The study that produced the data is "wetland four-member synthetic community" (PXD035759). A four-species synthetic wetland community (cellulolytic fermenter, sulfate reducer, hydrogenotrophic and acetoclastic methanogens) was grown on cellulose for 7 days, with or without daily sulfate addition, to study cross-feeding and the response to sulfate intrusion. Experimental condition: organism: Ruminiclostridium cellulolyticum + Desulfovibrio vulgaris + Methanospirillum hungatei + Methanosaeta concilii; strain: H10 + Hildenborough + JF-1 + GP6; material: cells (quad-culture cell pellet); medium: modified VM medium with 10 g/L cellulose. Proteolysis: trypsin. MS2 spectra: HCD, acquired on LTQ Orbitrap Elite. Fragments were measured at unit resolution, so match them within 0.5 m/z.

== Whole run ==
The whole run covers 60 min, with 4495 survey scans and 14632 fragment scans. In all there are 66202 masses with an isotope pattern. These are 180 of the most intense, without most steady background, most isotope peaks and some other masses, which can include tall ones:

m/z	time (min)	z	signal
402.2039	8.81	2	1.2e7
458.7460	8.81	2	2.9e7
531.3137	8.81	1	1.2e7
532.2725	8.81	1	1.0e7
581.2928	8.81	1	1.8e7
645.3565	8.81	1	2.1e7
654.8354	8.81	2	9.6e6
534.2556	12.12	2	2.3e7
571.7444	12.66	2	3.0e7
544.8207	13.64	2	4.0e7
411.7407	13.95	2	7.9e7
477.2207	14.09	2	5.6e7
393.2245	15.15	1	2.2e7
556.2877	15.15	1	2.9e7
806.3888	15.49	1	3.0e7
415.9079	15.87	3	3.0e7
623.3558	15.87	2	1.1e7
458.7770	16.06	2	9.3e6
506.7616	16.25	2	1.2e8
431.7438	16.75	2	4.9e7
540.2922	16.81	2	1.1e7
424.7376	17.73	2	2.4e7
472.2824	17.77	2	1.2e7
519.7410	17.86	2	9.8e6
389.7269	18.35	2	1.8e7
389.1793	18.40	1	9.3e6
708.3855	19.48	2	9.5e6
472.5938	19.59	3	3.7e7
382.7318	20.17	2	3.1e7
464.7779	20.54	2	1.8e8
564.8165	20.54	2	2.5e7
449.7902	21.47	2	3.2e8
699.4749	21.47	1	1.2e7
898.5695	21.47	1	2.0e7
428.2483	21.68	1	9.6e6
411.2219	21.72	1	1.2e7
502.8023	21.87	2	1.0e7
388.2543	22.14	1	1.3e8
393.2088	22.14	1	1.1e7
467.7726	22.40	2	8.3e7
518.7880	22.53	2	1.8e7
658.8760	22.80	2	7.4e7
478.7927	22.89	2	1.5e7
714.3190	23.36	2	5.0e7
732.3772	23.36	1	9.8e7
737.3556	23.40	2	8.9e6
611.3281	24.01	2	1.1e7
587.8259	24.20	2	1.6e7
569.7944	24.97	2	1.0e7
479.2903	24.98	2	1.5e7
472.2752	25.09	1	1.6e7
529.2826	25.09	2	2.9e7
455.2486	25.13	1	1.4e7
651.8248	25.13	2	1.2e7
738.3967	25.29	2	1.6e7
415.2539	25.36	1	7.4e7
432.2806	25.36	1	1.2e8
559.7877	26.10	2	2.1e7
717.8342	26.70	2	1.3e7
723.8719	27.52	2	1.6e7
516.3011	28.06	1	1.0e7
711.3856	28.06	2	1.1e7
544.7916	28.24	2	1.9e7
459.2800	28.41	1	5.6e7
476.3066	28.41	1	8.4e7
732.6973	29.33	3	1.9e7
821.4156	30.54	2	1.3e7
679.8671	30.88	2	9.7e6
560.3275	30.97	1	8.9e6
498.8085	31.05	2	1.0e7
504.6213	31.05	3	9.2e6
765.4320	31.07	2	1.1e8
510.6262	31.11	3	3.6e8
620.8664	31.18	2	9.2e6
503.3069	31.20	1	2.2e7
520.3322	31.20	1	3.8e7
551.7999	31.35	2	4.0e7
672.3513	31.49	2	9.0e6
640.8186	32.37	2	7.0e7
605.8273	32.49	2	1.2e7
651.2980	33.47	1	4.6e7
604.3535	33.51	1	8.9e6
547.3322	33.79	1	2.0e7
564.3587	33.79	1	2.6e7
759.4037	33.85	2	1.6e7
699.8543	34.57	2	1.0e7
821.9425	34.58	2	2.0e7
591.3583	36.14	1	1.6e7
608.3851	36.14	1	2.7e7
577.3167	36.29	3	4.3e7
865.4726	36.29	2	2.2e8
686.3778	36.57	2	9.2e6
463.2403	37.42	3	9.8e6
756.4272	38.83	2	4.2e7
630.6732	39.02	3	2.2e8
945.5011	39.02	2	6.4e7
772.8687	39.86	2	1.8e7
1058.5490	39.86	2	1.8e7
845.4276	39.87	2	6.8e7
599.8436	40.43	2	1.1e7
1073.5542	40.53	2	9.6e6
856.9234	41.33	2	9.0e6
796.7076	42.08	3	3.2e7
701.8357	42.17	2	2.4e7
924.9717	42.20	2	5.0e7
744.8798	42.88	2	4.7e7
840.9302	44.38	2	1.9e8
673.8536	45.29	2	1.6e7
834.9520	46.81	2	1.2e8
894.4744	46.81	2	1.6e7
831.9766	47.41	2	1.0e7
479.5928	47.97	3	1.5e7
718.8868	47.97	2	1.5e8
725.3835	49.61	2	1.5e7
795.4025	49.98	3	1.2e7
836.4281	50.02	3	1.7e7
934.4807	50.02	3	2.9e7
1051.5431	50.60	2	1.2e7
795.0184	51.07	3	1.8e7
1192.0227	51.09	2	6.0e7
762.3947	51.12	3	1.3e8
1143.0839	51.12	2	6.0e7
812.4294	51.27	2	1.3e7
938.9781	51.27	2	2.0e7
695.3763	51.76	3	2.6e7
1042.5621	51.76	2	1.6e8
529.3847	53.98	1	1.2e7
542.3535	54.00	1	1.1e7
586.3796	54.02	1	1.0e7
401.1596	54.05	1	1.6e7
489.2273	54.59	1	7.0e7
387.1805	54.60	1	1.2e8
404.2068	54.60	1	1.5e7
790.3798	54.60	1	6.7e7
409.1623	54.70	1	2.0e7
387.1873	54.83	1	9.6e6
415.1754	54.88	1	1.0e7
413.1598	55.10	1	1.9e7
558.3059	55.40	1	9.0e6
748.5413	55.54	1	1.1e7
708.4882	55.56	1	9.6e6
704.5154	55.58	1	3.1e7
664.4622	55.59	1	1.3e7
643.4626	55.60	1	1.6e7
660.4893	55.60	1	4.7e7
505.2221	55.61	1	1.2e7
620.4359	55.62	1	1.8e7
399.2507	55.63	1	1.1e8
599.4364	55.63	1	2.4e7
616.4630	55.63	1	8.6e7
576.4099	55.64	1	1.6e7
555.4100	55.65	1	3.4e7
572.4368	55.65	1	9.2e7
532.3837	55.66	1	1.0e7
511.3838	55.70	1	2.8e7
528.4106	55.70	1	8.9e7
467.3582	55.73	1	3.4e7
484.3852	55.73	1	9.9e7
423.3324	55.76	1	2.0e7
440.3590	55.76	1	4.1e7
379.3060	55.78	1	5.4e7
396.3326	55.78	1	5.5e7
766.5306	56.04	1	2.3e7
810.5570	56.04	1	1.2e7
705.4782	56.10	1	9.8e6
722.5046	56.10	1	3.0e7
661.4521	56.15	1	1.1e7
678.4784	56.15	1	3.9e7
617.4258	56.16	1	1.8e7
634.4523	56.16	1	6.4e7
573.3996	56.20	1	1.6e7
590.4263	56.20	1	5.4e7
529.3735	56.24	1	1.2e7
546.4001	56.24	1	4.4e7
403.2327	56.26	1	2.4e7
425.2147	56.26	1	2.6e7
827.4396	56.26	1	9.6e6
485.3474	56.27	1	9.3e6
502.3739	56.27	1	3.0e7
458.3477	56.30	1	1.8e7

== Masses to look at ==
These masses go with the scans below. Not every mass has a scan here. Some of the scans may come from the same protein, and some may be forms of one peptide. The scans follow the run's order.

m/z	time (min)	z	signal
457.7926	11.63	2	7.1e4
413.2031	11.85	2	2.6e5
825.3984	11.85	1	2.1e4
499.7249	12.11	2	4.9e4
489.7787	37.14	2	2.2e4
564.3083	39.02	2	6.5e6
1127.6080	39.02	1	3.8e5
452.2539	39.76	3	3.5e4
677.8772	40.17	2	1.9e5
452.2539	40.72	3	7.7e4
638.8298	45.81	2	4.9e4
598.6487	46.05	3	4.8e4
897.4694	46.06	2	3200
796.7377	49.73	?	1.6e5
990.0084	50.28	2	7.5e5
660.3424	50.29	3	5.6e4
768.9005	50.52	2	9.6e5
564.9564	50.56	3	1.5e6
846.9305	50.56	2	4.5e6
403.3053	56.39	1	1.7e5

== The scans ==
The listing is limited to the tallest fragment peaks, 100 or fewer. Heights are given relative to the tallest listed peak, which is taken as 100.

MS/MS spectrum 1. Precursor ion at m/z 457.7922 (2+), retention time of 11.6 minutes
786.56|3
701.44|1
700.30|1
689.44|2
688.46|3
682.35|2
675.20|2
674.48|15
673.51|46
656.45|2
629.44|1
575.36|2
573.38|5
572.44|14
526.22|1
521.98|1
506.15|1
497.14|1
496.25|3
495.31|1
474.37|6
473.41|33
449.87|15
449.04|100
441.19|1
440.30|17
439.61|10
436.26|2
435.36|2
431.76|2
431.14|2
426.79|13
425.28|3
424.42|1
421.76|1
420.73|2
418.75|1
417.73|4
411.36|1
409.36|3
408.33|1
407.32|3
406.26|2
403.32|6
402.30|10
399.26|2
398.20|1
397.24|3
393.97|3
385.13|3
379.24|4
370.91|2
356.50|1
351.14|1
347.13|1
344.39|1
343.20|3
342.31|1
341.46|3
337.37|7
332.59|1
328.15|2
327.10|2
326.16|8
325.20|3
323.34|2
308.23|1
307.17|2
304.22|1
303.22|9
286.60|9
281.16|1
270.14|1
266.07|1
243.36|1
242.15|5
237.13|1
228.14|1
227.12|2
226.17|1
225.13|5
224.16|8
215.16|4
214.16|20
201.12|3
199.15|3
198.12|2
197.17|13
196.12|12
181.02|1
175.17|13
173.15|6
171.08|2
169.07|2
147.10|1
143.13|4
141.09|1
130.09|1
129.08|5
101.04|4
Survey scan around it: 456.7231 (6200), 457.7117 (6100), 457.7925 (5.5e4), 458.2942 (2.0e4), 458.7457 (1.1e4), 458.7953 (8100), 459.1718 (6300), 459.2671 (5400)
Candidate peptides:
1. QLTVAVKR (99%)
Fragment annotation: 101.04 (a1); 175.17 (y1); 214.16 (a2); 224.16 (b2-H2O); 242.15 (b2); 286.60 (y5²⁺); 303.22 (y2); 325.20 (b3-H2O); 326.16 (b3-NH3); 337.37 (y6²⁺); 343.20 (b3); 402.30 (y3); 425.28 (b4-NH3); 449.04 (p-H2O²⁺); 473.41 (y4); 474.37 (y4+i); 496.25 (b5-NH3); 497.14 (b5-NH3+i); 572.44 (y5); 573.38 (y5+i); 673.51 (y6); 674.48 (y6+i); 786.56 (y7)

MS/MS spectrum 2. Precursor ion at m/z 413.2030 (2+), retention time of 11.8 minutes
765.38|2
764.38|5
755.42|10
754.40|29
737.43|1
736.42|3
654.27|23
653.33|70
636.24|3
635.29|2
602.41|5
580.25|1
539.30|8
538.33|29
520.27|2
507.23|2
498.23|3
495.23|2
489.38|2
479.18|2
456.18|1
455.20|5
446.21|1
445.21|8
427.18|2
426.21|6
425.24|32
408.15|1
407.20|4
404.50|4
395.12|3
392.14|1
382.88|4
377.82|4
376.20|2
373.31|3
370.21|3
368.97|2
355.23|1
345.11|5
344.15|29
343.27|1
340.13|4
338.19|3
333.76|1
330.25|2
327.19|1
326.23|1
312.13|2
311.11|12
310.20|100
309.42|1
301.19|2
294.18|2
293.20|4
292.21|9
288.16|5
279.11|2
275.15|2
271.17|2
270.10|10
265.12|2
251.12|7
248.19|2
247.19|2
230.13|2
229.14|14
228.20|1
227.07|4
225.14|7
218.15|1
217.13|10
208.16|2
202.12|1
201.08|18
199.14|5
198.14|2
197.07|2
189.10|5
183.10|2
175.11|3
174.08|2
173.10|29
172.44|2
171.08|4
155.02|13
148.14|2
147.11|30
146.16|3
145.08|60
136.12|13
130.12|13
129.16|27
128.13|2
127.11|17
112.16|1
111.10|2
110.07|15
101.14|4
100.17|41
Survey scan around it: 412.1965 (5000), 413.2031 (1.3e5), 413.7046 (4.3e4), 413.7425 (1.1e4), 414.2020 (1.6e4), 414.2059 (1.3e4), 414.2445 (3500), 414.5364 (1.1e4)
Candidate peptides:
1. ATDIDYK (99%)
Fragment annotation: 129.16 (y1-H2O); 136.12 (Y immonium); 145.08 (a2); 147.11 (y1); 155.02 (b2-H2O); 173.10 (b2); 270.10 (b3-H2O); 288.16 (b3); 292.21 (y2-H2O); 310.20 (y2); 407.20 (y3-H2O); 425.24 (y3); 426.21 (y3+i); 498.23 (b5-H2O); 520.27 (y4-H2O); 538.33 (y4); 539.30 (y4+i); 635.29 (y5-H2O); 653.33 (y5); 654.27 (y5+i); 736.42 (y6-H2O); 737.43 (y6-H2O+i); 754.40 (y6); 755.42 (y6+i)

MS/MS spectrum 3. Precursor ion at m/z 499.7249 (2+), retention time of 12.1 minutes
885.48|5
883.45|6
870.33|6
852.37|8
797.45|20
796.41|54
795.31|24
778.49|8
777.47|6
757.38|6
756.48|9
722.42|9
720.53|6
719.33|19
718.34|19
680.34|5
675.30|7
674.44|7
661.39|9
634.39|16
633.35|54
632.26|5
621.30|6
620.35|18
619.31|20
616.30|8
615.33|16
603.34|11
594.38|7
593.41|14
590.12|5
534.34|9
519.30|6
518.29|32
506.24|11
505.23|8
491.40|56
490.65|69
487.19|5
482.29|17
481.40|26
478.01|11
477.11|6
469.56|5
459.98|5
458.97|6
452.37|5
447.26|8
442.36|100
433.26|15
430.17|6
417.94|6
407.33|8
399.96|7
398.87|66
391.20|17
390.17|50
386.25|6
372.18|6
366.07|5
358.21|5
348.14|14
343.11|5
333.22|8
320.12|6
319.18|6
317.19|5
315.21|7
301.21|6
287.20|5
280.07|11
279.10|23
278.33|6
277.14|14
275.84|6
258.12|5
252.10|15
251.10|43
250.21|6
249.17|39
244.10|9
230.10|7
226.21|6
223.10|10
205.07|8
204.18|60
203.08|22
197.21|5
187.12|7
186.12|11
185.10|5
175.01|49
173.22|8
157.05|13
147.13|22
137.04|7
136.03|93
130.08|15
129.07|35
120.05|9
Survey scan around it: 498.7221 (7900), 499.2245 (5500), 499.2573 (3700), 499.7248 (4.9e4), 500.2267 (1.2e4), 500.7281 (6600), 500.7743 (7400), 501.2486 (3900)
Candidate peptides:
1. DSYDKGEGK (99%)
Fragment annotation: 129.07 (y1-H2O); 136.03 (Y immonium); 147.13 (y1); 175.01 (a2); 185.10 (b2-H2O); 186.12 (y2-H2O); 203.08 (b2); 204.18 (y2); 315.21 (y3-H2O); 317.19 (y6²⁺); 333.22 (y3); 348.14 (b3-H2O); 366.07 (b3); 372.18 (y4-H2O); 390.17 (y4); 391.20 (y4+i); 398.87 (y7²⁺); 442.36 (y8²⁺); 490.65 (p-H2O²⁺); 518.29 (y5); 519.30 (y5+i); 615.33 (y6-H2O); 633.35 (y6); 634.39 (y6+i); 795.31 (b7); 796.41 (y7); 797.45 (y7+i); 852.37 (b8); 883.45 (y8)

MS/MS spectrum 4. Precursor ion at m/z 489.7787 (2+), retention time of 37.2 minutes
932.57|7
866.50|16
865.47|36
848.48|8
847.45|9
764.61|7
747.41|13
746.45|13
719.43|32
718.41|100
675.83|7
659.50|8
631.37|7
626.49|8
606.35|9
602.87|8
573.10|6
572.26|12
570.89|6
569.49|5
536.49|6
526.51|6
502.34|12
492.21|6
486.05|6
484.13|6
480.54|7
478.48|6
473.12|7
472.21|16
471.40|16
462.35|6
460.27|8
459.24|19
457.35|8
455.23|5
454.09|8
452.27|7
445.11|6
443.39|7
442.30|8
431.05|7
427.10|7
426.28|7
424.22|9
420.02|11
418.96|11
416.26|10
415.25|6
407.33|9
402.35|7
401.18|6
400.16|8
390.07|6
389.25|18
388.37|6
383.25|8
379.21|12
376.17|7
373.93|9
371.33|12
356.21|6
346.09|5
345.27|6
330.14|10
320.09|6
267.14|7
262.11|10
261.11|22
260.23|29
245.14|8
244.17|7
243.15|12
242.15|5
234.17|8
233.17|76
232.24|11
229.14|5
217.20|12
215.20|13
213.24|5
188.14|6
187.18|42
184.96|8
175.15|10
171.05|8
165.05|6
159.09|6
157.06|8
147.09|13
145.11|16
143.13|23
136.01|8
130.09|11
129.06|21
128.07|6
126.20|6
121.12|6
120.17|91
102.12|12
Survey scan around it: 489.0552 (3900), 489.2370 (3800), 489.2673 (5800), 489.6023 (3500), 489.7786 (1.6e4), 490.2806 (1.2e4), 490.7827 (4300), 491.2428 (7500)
Candidate peptides:
1. LFSELELK (99%)
Fragment annotation: 120.17 (F immonium); 129.06 (y1-H2O); 147.09 (y1); 233.17 (a2); 242.15 (y2-H2O); 243.15 (b2-H2O or y2-NH3); 260.23 (y2); 330.14 (b3-H2O); 389.25 (y3); 390.07 (y3+i); 459.24 (b4-H2O); 502.34 (y4); 572.26 (b5-H2O); 573.10 (b5-H2O+i); 631.37 (y5); 718.41 (y6); 847.45 (y7-H2O); 865.47 (y7); 866.50 (y7+i)

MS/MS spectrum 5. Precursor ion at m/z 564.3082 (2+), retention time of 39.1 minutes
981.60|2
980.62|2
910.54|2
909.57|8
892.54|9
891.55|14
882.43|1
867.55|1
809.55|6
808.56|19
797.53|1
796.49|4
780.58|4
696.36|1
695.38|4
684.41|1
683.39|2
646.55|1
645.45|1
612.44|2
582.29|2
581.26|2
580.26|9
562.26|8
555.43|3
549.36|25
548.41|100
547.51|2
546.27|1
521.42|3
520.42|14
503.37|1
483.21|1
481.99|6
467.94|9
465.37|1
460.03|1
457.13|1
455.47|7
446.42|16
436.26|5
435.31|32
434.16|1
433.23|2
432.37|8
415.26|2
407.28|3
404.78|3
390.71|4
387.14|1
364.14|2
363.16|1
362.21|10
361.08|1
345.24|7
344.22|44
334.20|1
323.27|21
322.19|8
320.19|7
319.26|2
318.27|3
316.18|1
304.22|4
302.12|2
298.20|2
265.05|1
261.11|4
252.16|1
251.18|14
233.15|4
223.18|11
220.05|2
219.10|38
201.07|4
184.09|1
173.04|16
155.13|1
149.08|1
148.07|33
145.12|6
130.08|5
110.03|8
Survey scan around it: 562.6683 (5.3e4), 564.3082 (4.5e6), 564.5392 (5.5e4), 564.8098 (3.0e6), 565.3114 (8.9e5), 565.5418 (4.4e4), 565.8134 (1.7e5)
Candidate peptides:
1. HIALLPYTAE (99%)
Fragment annotation: 130.08 (y1-H2O); 148.07 (y1); 201.07 (y2-H2O); 219.10 (y2); 223.18 (a2); 233.15 (b2-H2O); 251.18 (b2); 302.12 (y3-H2O); 304.22 (b3-H2O); 320.19 (y3); 322.19 (b3); 323.27 (b6²⁺); 407.28 (a4); 435.31 (b4); 436.26 (b4+i); 446.42 (b8-H2O²⁺); 520.42 (a5); 548.41 (b5); 549.36 (b5+i); 555.43 (p-H2O²⁺); 562.26 (y5-H2O); 580.26 (y5); 581.26 (y5+i); 780.58 (a7); 808.56 (b7); 809.55 (b7+i); 891.55 (b8-H2O); 892.54 (b8-H2O+i); 909.57 (b8); 910.54 (b8+i)

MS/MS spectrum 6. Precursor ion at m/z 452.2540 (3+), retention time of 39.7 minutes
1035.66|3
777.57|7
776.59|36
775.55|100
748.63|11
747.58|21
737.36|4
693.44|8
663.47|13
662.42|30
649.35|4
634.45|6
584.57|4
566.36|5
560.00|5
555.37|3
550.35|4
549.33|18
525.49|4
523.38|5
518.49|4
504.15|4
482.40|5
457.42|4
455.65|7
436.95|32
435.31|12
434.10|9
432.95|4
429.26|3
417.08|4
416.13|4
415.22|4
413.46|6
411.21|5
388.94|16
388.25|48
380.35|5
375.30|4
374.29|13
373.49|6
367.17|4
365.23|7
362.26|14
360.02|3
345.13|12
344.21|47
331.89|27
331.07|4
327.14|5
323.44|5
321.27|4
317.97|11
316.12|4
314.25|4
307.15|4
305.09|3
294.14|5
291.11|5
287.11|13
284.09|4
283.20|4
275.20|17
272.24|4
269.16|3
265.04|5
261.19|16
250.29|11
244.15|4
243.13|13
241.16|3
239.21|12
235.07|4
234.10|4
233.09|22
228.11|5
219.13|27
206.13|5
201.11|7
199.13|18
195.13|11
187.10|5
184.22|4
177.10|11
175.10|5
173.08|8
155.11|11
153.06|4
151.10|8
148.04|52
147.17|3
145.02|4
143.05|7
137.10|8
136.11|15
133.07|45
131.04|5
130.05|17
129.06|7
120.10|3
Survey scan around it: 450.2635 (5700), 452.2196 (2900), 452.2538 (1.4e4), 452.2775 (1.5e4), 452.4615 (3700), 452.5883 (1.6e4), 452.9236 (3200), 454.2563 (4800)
Relative to scan 5, the neutral mass is about 227.14 Da heavier. Recurring here: that scan's y1 and y2. Shifted by that mass, divided by the ion's charge: scan 5's b3 to 549.33 (b5 here), b4 to 662.42 (b6 here), b5 to 775.55 (b7 here), b6²⁺ to 436.95 (b8²⁺ here), b7 to 1035.66 (b9 here).
Candidate peptides:
1. ARHIALLPYTAE (99%)
Fragment annotation: 130.05 (y1-H2O); 136.11 (Y immonium); 148.04 (y1); 201.11 (y2-H2O); 219.13 (y2); 228.11 (b2); 275.20 (b5²⁺); 331.89 (b6²⁺); 365.23 (b3); 388.25 (b7²⁺); 436.95 (b8²⁺); 549.33 (b5); 550.35 (b5+i); 662.42 (b6); 663.47 (b6+i); 693.44 (y6); 775.55 (b7); 776.59 (b7+i); 1035.66 (b9)

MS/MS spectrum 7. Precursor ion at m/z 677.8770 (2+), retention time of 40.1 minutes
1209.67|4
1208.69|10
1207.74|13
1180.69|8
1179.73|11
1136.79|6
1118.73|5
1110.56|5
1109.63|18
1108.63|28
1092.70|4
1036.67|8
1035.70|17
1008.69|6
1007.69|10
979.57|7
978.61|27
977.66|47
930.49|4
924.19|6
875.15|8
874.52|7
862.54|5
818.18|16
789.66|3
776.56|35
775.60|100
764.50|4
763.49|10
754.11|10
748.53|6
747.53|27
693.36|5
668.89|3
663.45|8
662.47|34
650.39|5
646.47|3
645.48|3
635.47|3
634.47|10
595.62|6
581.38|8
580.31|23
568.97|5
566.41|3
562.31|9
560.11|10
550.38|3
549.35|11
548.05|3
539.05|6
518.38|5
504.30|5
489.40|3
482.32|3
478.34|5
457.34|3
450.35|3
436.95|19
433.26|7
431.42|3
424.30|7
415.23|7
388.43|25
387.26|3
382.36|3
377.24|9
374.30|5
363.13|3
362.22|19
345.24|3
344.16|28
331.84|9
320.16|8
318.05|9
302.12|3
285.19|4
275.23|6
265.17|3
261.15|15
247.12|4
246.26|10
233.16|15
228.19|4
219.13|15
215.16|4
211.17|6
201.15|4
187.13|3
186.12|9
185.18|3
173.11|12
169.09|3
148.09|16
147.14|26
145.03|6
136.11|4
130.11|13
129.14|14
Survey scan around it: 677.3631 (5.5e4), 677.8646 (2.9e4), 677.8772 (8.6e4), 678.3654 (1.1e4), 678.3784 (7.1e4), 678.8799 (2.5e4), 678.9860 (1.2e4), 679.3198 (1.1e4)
The same neutral mass as scan 6, in a different charge state and at about the same time. The peaks in common include scan 6's b6²⁺, b7, b7²⁺, b8²⁺, b9, y1, y2 and y6.
Candidate peptides:
1. ARHIALLPYTAE (99%)
Fragment annotation: 136.11 (Y immonium); 148.09 (y1); 201.15 (y2-H2O); 211.17 (b2-NH3); 219.13 (y2); 228.19 (b2); 302.12 (y3-H2O); 320.16 (y3); 331.84 (b6²⁺); 388.43 (b7²⁺); 436.95 (b8²⁺); 450.35 (a4); 478.34 (b4); 549.35 (b5); 550.38 (b5+i); 562.31 (y5-H2O); 580.31 (y5); 581.38 (y5+i); 634.47 (a6); 645.48 (b6-NH3); 662.47 (b6); 663.45 (b6+i); 693.36 (y6); 747.53 (a7); 775.60 (b7); 776.56 (b7+i); 1007.69 (a9); 1035.70 (b9); 1036.67 (b9+i); 1118.73 (b10-H2O); 1136.79 (b10); 1179.73 (a11); 1207.74 (b11); 1208.69 (b11+i)

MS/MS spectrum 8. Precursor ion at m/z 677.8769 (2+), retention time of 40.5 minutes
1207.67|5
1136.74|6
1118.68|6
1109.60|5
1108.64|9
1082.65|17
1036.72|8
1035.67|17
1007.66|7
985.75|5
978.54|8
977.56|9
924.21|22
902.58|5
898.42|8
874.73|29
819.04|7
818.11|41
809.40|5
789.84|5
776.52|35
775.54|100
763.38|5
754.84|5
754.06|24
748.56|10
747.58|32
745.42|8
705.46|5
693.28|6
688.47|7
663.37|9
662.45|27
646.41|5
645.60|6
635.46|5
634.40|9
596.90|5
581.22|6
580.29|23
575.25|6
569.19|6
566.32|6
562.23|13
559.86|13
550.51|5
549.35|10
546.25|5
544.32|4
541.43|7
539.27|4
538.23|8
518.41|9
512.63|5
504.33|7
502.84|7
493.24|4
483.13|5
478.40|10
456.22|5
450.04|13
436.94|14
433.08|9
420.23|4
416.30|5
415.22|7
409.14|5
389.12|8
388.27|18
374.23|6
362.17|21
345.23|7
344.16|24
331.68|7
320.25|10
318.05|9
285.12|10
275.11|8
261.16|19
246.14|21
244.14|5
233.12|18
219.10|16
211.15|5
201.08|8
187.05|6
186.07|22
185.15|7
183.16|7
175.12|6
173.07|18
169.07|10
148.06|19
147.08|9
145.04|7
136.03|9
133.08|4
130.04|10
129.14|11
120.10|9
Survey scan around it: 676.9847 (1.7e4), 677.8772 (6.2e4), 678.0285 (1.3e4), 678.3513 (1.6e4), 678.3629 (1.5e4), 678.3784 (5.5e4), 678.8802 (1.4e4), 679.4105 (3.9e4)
Same precursor as scan 7 and at about the same time. Shared peaks include that scan's b9, b10, b11, y1, y2, y3, y5 and y6.
Candidate peptides:
1. ARHIALLPYTAE (99%)
Fragment annotation: 136.03 (Y immonium); 148.06 (y1); 201.08 (y2-H2O); 211.15 (b2-NH3); 219.10 (y2); 320.25 (y3); 388.27 (b7²⁺); 436.94 (b8²⁺); 478.40 (b4); 483.13 (y4); 518.41 (b9²⁺); 549.35 (b5); 562.23 (y5-H2O); 580.29 (y5); 581.22 (y5+i); 634.40 (a6); 662.45 (b6); 663.37 (b6+i); 693.28 (y6); 775.54 (b7); 776.52 (b7+i); 1007.66 (a9); 1035.67 (b9); 1036.72 (b9+i); 1118.68 (b10-H2O); 1136.74 (b10); 1207.67 (b11)

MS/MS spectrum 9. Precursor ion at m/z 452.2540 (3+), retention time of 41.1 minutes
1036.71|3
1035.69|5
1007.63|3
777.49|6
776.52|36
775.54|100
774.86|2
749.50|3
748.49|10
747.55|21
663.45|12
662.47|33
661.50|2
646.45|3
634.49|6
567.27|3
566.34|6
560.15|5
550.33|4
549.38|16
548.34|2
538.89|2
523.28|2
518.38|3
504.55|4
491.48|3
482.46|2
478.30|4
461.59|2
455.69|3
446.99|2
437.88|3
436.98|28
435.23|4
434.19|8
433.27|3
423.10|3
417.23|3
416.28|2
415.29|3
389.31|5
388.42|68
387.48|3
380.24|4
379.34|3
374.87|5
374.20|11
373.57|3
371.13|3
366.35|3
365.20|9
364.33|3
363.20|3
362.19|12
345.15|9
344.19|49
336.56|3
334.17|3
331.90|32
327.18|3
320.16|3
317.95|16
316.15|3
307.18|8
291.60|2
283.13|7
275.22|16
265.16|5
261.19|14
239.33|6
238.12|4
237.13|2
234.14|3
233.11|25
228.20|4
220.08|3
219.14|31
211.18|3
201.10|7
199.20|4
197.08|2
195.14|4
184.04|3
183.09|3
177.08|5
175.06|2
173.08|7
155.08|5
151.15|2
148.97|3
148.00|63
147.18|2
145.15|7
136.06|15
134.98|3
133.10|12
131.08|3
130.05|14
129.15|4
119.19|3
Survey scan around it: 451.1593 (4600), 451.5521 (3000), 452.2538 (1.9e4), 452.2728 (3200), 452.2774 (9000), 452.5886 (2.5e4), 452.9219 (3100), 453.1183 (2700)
The same precursor as scan 6. Shared peaks include scan 6's b6, b6²⁺, b7, b7²⁺, b8²⁺, b9, y1 and y2.
Candidate peptides:
1. ARHIALLPYTAE (99%)
Fragment annotation: 130.05 (y1-H2O); 136.06 (Y immonium); 148.00 (y1); 201.10 (y2-H2O); 211.18 (b2-NH3); 219.14 (y2); 228.20 (b2); 275.22 (b5²⁺); 320.16 (y3); 331.90 (b6²⁺); 365.20 (b3); 366.35 (b3+i); 388.42 (b7²⁺); 436.98 (b8²⁺); 478.30 (b4); 518.38 (b9²⁺); 549.38 (b5); 550.33 (b5+i); 662.47 (b6); 663.45 (b6+i); 747.55 (a7); 775.54 (b7); 776.52 (b7+i); 1035.69 (b9); 1036.71 (b9+i)

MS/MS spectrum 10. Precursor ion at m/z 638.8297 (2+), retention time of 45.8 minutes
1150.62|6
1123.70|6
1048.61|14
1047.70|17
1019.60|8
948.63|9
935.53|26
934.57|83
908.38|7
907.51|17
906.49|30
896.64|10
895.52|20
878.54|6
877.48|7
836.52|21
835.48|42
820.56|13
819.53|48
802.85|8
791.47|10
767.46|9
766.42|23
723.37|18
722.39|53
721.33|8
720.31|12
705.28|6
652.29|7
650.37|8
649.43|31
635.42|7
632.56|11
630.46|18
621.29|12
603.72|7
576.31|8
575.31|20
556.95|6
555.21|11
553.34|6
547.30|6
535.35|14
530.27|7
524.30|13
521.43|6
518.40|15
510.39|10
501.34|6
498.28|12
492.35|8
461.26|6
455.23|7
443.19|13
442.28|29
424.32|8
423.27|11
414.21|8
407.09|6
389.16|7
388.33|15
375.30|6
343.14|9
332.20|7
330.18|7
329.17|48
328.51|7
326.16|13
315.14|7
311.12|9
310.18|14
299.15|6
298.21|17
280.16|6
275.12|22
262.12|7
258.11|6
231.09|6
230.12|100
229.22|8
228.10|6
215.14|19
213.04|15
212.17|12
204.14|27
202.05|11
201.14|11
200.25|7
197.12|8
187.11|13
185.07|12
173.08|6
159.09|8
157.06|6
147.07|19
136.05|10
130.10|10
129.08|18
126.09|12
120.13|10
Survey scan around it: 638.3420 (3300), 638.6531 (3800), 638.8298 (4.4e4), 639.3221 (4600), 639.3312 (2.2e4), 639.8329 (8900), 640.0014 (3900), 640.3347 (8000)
Candidate peptides:
1. DNIDGLNFLAGK (99%)
Fragment annotation: 120.13 (F immonium); 147.07 (y1); 202.05 (a2); 204.14 (y2); 212.17 (b2-H2O); 213.04 (b2-NH3); 230.12 (b2); 258.11 (y3-NH3); 275.12 (y3); 315.14 (a3); 326.16 (b3-NH3); 343.14 (b3); 388.33 (y4); 498.28 (b5-NH3); 518.40 (y5-NH3); 535.35 (y5); 649.43 (y6); 650.37 (y6+i); 819.53 (y8); 820.56 (y8+i); 934.57 (y9); 935.53 (y9+i); 1047.70 (y10); 1048.61 (y10+i)

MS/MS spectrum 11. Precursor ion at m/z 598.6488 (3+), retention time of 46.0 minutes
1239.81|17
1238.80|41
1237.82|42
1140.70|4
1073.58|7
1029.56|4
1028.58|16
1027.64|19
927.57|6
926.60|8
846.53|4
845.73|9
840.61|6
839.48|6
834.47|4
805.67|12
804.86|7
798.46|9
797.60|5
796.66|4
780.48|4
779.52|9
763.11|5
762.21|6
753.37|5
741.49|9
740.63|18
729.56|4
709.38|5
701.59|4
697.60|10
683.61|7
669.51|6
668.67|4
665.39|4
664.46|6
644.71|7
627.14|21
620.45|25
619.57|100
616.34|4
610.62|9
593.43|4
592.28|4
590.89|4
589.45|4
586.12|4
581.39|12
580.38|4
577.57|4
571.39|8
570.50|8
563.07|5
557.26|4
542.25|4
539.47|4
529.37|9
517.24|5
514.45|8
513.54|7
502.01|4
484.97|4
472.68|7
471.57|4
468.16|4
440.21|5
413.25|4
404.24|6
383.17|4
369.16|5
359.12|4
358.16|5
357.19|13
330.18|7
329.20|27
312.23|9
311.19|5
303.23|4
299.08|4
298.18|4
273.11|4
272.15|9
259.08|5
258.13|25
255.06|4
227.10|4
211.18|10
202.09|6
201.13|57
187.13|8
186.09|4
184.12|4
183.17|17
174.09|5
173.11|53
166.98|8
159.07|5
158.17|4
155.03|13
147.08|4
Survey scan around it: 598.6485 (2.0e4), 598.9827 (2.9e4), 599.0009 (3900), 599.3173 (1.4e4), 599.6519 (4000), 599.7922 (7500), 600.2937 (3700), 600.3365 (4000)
Candidate peptides:
1. AEAEGVPITFDFIKEK (99%)
Fragment annotation: 147.08 (y1); 173.11 (a2); 183.17 (b2-H2O); 201.13 (b2); 258.13 (y2-H2O); 272.15 (b3); 404.24 (y3); 514.45 (y8²⁺); 529.37 (a6); 557.26 (b6); 610.62 (y10-H2O²⁺); 619.57 (y10²⁺); 664.46 (y5); 697.60 (y12²⁺); 779.52 (y6); 780.48 (y6+i); 797.60 (y14²⁺); 926.60 (y7); 927.57 (y7+i); 1027.64 (y8); 1140.70 (y9); 1237.82 (y10); 1238.80 (y10+i)

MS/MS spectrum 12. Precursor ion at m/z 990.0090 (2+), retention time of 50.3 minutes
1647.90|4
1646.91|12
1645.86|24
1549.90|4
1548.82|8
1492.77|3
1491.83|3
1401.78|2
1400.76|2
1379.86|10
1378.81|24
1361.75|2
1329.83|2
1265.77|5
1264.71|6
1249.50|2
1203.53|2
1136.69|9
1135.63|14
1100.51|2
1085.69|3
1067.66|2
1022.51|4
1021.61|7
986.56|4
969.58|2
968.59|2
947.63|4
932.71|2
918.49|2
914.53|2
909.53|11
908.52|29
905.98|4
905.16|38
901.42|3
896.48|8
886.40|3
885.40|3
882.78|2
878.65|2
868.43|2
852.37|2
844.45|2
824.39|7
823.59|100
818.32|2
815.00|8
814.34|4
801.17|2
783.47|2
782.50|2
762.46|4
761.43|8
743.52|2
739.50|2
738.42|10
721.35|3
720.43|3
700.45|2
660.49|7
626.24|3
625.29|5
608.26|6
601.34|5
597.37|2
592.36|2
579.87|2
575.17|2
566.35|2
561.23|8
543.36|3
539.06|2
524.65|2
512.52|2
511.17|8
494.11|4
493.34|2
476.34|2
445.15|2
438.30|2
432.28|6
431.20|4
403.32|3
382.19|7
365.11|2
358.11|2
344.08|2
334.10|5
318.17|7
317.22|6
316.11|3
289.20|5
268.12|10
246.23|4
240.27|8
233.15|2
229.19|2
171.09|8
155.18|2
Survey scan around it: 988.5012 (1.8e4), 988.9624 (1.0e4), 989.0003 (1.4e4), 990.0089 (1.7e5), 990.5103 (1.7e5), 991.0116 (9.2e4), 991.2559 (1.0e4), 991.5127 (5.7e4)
Candidate peptides:
1. AVYPGINENIFTVEDAVK (99%)
Fragment annotation: 171.09 (b2); 229.19 (y2-NH3); 246.23 (y2); 316.11 (b3-H2O); 317.22 (y3); 334.10 (b3); 403.32 (a4); 431.20 (b4); 432.28 (y4); 511.17 (y9²⁺); 543.36 (y5-H2O); 561.23 (y5); 601.34 (b6); 660.49 (y6); 743.52 (y7-H2O); 761.43 (y7); 762.46 (y7+i); 823.59 (y15²⁺); 844.45 (b8); 905.16 (y16²⁺); 908.52 (y8); 909.53 (y8+i); 1021.61 (y9); 1022.51 (y9+i); 1135.63 (y10); 1136.69 (y10+i); 1264.71 (y11); 1265.77 (y11+i); 1361.75 (y12-NH3); 1378.81 (y12); 1379.86 (y12+i); 1400.76 (b13-H2O); 1401.78 (b13-NH3); 1491.83 (y13); 1492.77 (y13+i); 1548.82 (y14); 1549.90 (y14+i); 1645.86 (y15); 1646.91 (y15+i)

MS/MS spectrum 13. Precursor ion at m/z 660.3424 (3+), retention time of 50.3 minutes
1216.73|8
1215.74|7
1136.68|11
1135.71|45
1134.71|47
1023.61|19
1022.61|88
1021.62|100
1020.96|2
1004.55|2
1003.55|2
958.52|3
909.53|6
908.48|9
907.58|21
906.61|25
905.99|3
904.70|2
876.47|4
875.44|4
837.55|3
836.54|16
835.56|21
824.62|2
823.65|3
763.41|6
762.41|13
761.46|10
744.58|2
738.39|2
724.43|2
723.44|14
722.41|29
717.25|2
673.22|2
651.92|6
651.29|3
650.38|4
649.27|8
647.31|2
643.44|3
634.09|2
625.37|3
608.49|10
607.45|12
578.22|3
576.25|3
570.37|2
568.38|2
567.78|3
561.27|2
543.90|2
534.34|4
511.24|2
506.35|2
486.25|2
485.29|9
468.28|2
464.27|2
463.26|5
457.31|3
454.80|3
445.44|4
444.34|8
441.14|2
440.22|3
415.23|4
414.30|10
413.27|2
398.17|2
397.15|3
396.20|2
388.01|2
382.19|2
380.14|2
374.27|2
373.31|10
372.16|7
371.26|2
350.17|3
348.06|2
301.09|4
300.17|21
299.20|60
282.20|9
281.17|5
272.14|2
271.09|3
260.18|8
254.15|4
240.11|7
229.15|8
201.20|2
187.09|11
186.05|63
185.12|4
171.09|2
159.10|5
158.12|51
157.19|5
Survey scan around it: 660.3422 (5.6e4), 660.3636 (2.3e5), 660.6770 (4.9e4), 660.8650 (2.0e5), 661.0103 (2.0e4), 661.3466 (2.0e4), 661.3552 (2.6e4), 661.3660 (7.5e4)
Same neutral mass as scan 12, at another charge and at about the same time. Recurring here: scan 12's b2, y5, y7 and y9.
Candidate peptides:
1. AVYPGINENIFTVEDAVK (90%)
Fragment annotation: 171.09 (b2); 299.20 (y3-H2O); 414.30 (y4-H2O); 561.27 (y5); 568.38 (y10²⁺); 761.46 (y7); 958.52 (b9); 1021.62 (y9)

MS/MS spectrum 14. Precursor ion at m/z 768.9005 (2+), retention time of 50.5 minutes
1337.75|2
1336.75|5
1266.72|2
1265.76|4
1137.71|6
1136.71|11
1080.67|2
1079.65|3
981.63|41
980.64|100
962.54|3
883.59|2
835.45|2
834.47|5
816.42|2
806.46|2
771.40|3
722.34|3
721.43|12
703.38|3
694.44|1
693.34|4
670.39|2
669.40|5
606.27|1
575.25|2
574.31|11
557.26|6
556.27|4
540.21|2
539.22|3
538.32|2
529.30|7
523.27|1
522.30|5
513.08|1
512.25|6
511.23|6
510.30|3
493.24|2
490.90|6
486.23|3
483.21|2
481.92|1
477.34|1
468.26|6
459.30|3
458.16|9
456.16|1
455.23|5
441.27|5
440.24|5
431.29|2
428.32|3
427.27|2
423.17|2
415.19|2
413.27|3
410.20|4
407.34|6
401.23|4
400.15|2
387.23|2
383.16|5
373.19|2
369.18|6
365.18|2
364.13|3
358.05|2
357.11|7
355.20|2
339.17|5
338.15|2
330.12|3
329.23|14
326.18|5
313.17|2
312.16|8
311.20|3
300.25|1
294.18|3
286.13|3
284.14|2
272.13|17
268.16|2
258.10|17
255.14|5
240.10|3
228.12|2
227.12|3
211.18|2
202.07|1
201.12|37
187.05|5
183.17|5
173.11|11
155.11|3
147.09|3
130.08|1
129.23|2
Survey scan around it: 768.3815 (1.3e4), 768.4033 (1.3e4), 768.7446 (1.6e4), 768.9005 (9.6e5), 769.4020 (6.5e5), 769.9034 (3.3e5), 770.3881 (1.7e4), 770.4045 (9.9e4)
Compared with scan 11, this peptide measures about 257.14 Da lighter. Recurring here: scan 11's b2, b3, b6 and y1. Shifted by that mass: that scan's y5 to 407.34 (y3 here), y6 to 522.30 (y4 here), y7 to 669.40 (y5 here), y9 to 883.59 (y7 here), y10 to 980.64 (y8 here).
Candidate peptides:
1. AEAEGVPITFDFIK (99%)
Fragment annotation: 147.09 (y1); 173.11 (a2); 183.17 (b2-H2O); 201.12 (b2); 272.13 (b3); 383.16 (b4-H2O); 401.23 (b4); 407.34 (y3); 440.24 (b5-H2O); 458.16 (b5); 459.30 (b5+i); 490.90 (y8²⁺); 522.30 (y4); 523.27 (y4+i); 529.30 (a6); 539.22 (b6-H2O); 557.26 (b6); 669.40 (y5); 670.39 (y5+i); 883.59 (y7); 962.54 (y8-H2O); 980.64 (y8); 981.63 (y8+i); 1079.65 (y9); 1080.67 (y9+i); 1136.71 (y10); 1137.71 (y10+i); 1265.76 (y11); 1266.72 (y11+i); 1336.75 (y12); 1337.75 (y12+i)

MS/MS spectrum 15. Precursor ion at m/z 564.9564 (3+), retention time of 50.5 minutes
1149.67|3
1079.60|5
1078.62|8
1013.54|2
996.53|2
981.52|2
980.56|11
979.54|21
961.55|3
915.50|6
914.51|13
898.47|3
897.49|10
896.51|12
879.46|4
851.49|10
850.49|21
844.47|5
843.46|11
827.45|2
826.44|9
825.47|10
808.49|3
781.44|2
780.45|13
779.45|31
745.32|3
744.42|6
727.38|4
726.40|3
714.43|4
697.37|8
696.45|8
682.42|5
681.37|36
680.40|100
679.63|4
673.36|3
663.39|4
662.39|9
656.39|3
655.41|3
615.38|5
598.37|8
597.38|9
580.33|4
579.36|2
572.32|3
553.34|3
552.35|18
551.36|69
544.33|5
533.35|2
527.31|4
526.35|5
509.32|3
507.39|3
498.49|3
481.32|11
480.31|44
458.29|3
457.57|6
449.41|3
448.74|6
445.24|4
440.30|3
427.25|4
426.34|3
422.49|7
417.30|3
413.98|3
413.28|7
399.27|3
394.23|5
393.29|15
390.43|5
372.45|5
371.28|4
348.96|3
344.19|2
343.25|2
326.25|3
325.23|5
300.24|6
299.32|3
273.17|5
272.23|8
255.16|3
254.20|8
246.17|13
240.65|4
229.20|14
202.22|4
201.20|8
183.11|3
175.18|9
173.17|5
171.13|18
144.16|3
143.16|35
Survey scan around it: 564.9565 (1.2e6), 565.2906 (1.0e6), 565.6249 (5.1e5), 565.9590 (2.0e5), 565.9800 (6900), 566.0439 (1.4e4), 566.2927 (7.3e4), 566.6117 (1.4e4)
Candidate peptides:
1. GLTANSAVEAVEASFAR (99%)
Fragment annotation: 143.16 (a2); 171.13 (b2); 175.18 (y1); 229.20 (y2-NH3 or b5²⁺); 246.17 (y2); 254.20 (b3-H2O); 272.23 (b3); 325.23 (b4-H2O); 343.25 (b4); 393.29 (y3); 394.23 (y3+i); 440.30 (b5-NH3); 480.31 (y4); 481.32 (y4+i); 526.35 (b6-H2O); 533.35 (y5-H2O); 544.33 (b6); 551.36 (y5); 552.35 (y5+i); 597.38 (b7-H2O); 615.38 (b7); 662.39 (y6-H2O); 680.40 (y6); 681.37 (y6+i); 696.45 (b8-H2O); 714.43 (b8); 779.45 (y7); 780.45 (y7+i); 825.47 (b9-H2O); 843.46 (b9); 844.47 (b9+i); 850.49 (y8); 851.49 (y8+i); 896.51 (b10-H2O); 914.51 (b10); 915.50 (b10+i); 979.54 (y9); 980.56 (y9+i); 1013.54 (b11); 1078.62 (y10); 1079.60 (y10+i); 1149.67 (y11)

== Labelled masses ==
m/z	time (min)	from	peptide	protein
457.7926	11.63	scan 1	QLTVAVKR	rpsR
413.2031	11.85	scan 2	ATDIDYK	rpsR
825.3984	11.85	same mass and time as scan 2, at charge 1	ATDIDYK	rpsR
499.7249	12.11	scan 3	DSYDKGEGK	rpsR
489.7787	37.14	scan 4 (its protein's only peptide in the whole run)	LFSELELK	Cytosine-specific methyltransferase (B8I861) (rests on one peptide)
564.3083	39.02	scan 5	HIALLPYTAE	rpsR
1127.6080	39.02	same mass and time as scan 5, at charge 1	HIALLPYTAE	rpsR
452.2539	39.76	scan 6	ARHIALLPYTAE	rpsR
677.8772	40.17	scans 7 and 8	ARHIALLPYTAE	rpsR
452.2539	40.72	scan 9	ARHIALLPYTAE	rpsR
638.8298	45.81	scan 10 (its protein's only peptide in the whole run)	DNIDGLNFLAGK	pgi (rests on one peptide)
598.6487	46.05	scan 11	AEAEGVPITFDFIKEK	AAA ATPase central domain protein (B8I3T5)
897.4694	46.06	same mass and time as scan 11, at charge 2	AEAEGVPITFDFIKEK	AAA ATPase central domain protein (B8I3T5)
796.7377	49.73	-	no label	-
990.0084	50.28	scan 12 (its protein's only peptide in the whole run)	AVYPGINENIFTVEDAVK	Energy-coupling factor transporter ATP-binding protein EcfA2 (B8I812) (rests on one peptide)
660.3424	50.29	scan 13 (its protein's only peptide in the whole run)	AVYPGINENIFTVEDAVK	Energy-coupling factor transporter ATP-binding protein EcfA2 (B8I812) (rests on one peptide)
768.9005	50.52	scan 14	AEAEGVPITFDFIK	AAA ATPase central domain protein (B8I3T5)
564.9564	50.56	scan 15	GLTANSAVEAVEASFAR	gpmI
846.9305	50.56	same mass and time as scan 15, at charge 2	GLTANSAVEAVEASFAR	gpmI
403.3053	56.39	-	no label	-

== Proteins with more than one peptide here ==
- Scans 1, 2, 3, 5, 6, 7, 8 and 9: 5 peptides of Small ribosomal subunit protein bS18 (rpsR, B8I3W8). These scans cover residues 14-22, 42-48 and 78-97 of its 97 residues.
- Scans 11 and 14: 2 peptides of AAA ATPase central domain protein (Ccel_0024, B8I3T5). These scans cover residues 224-239 of its 533 residues.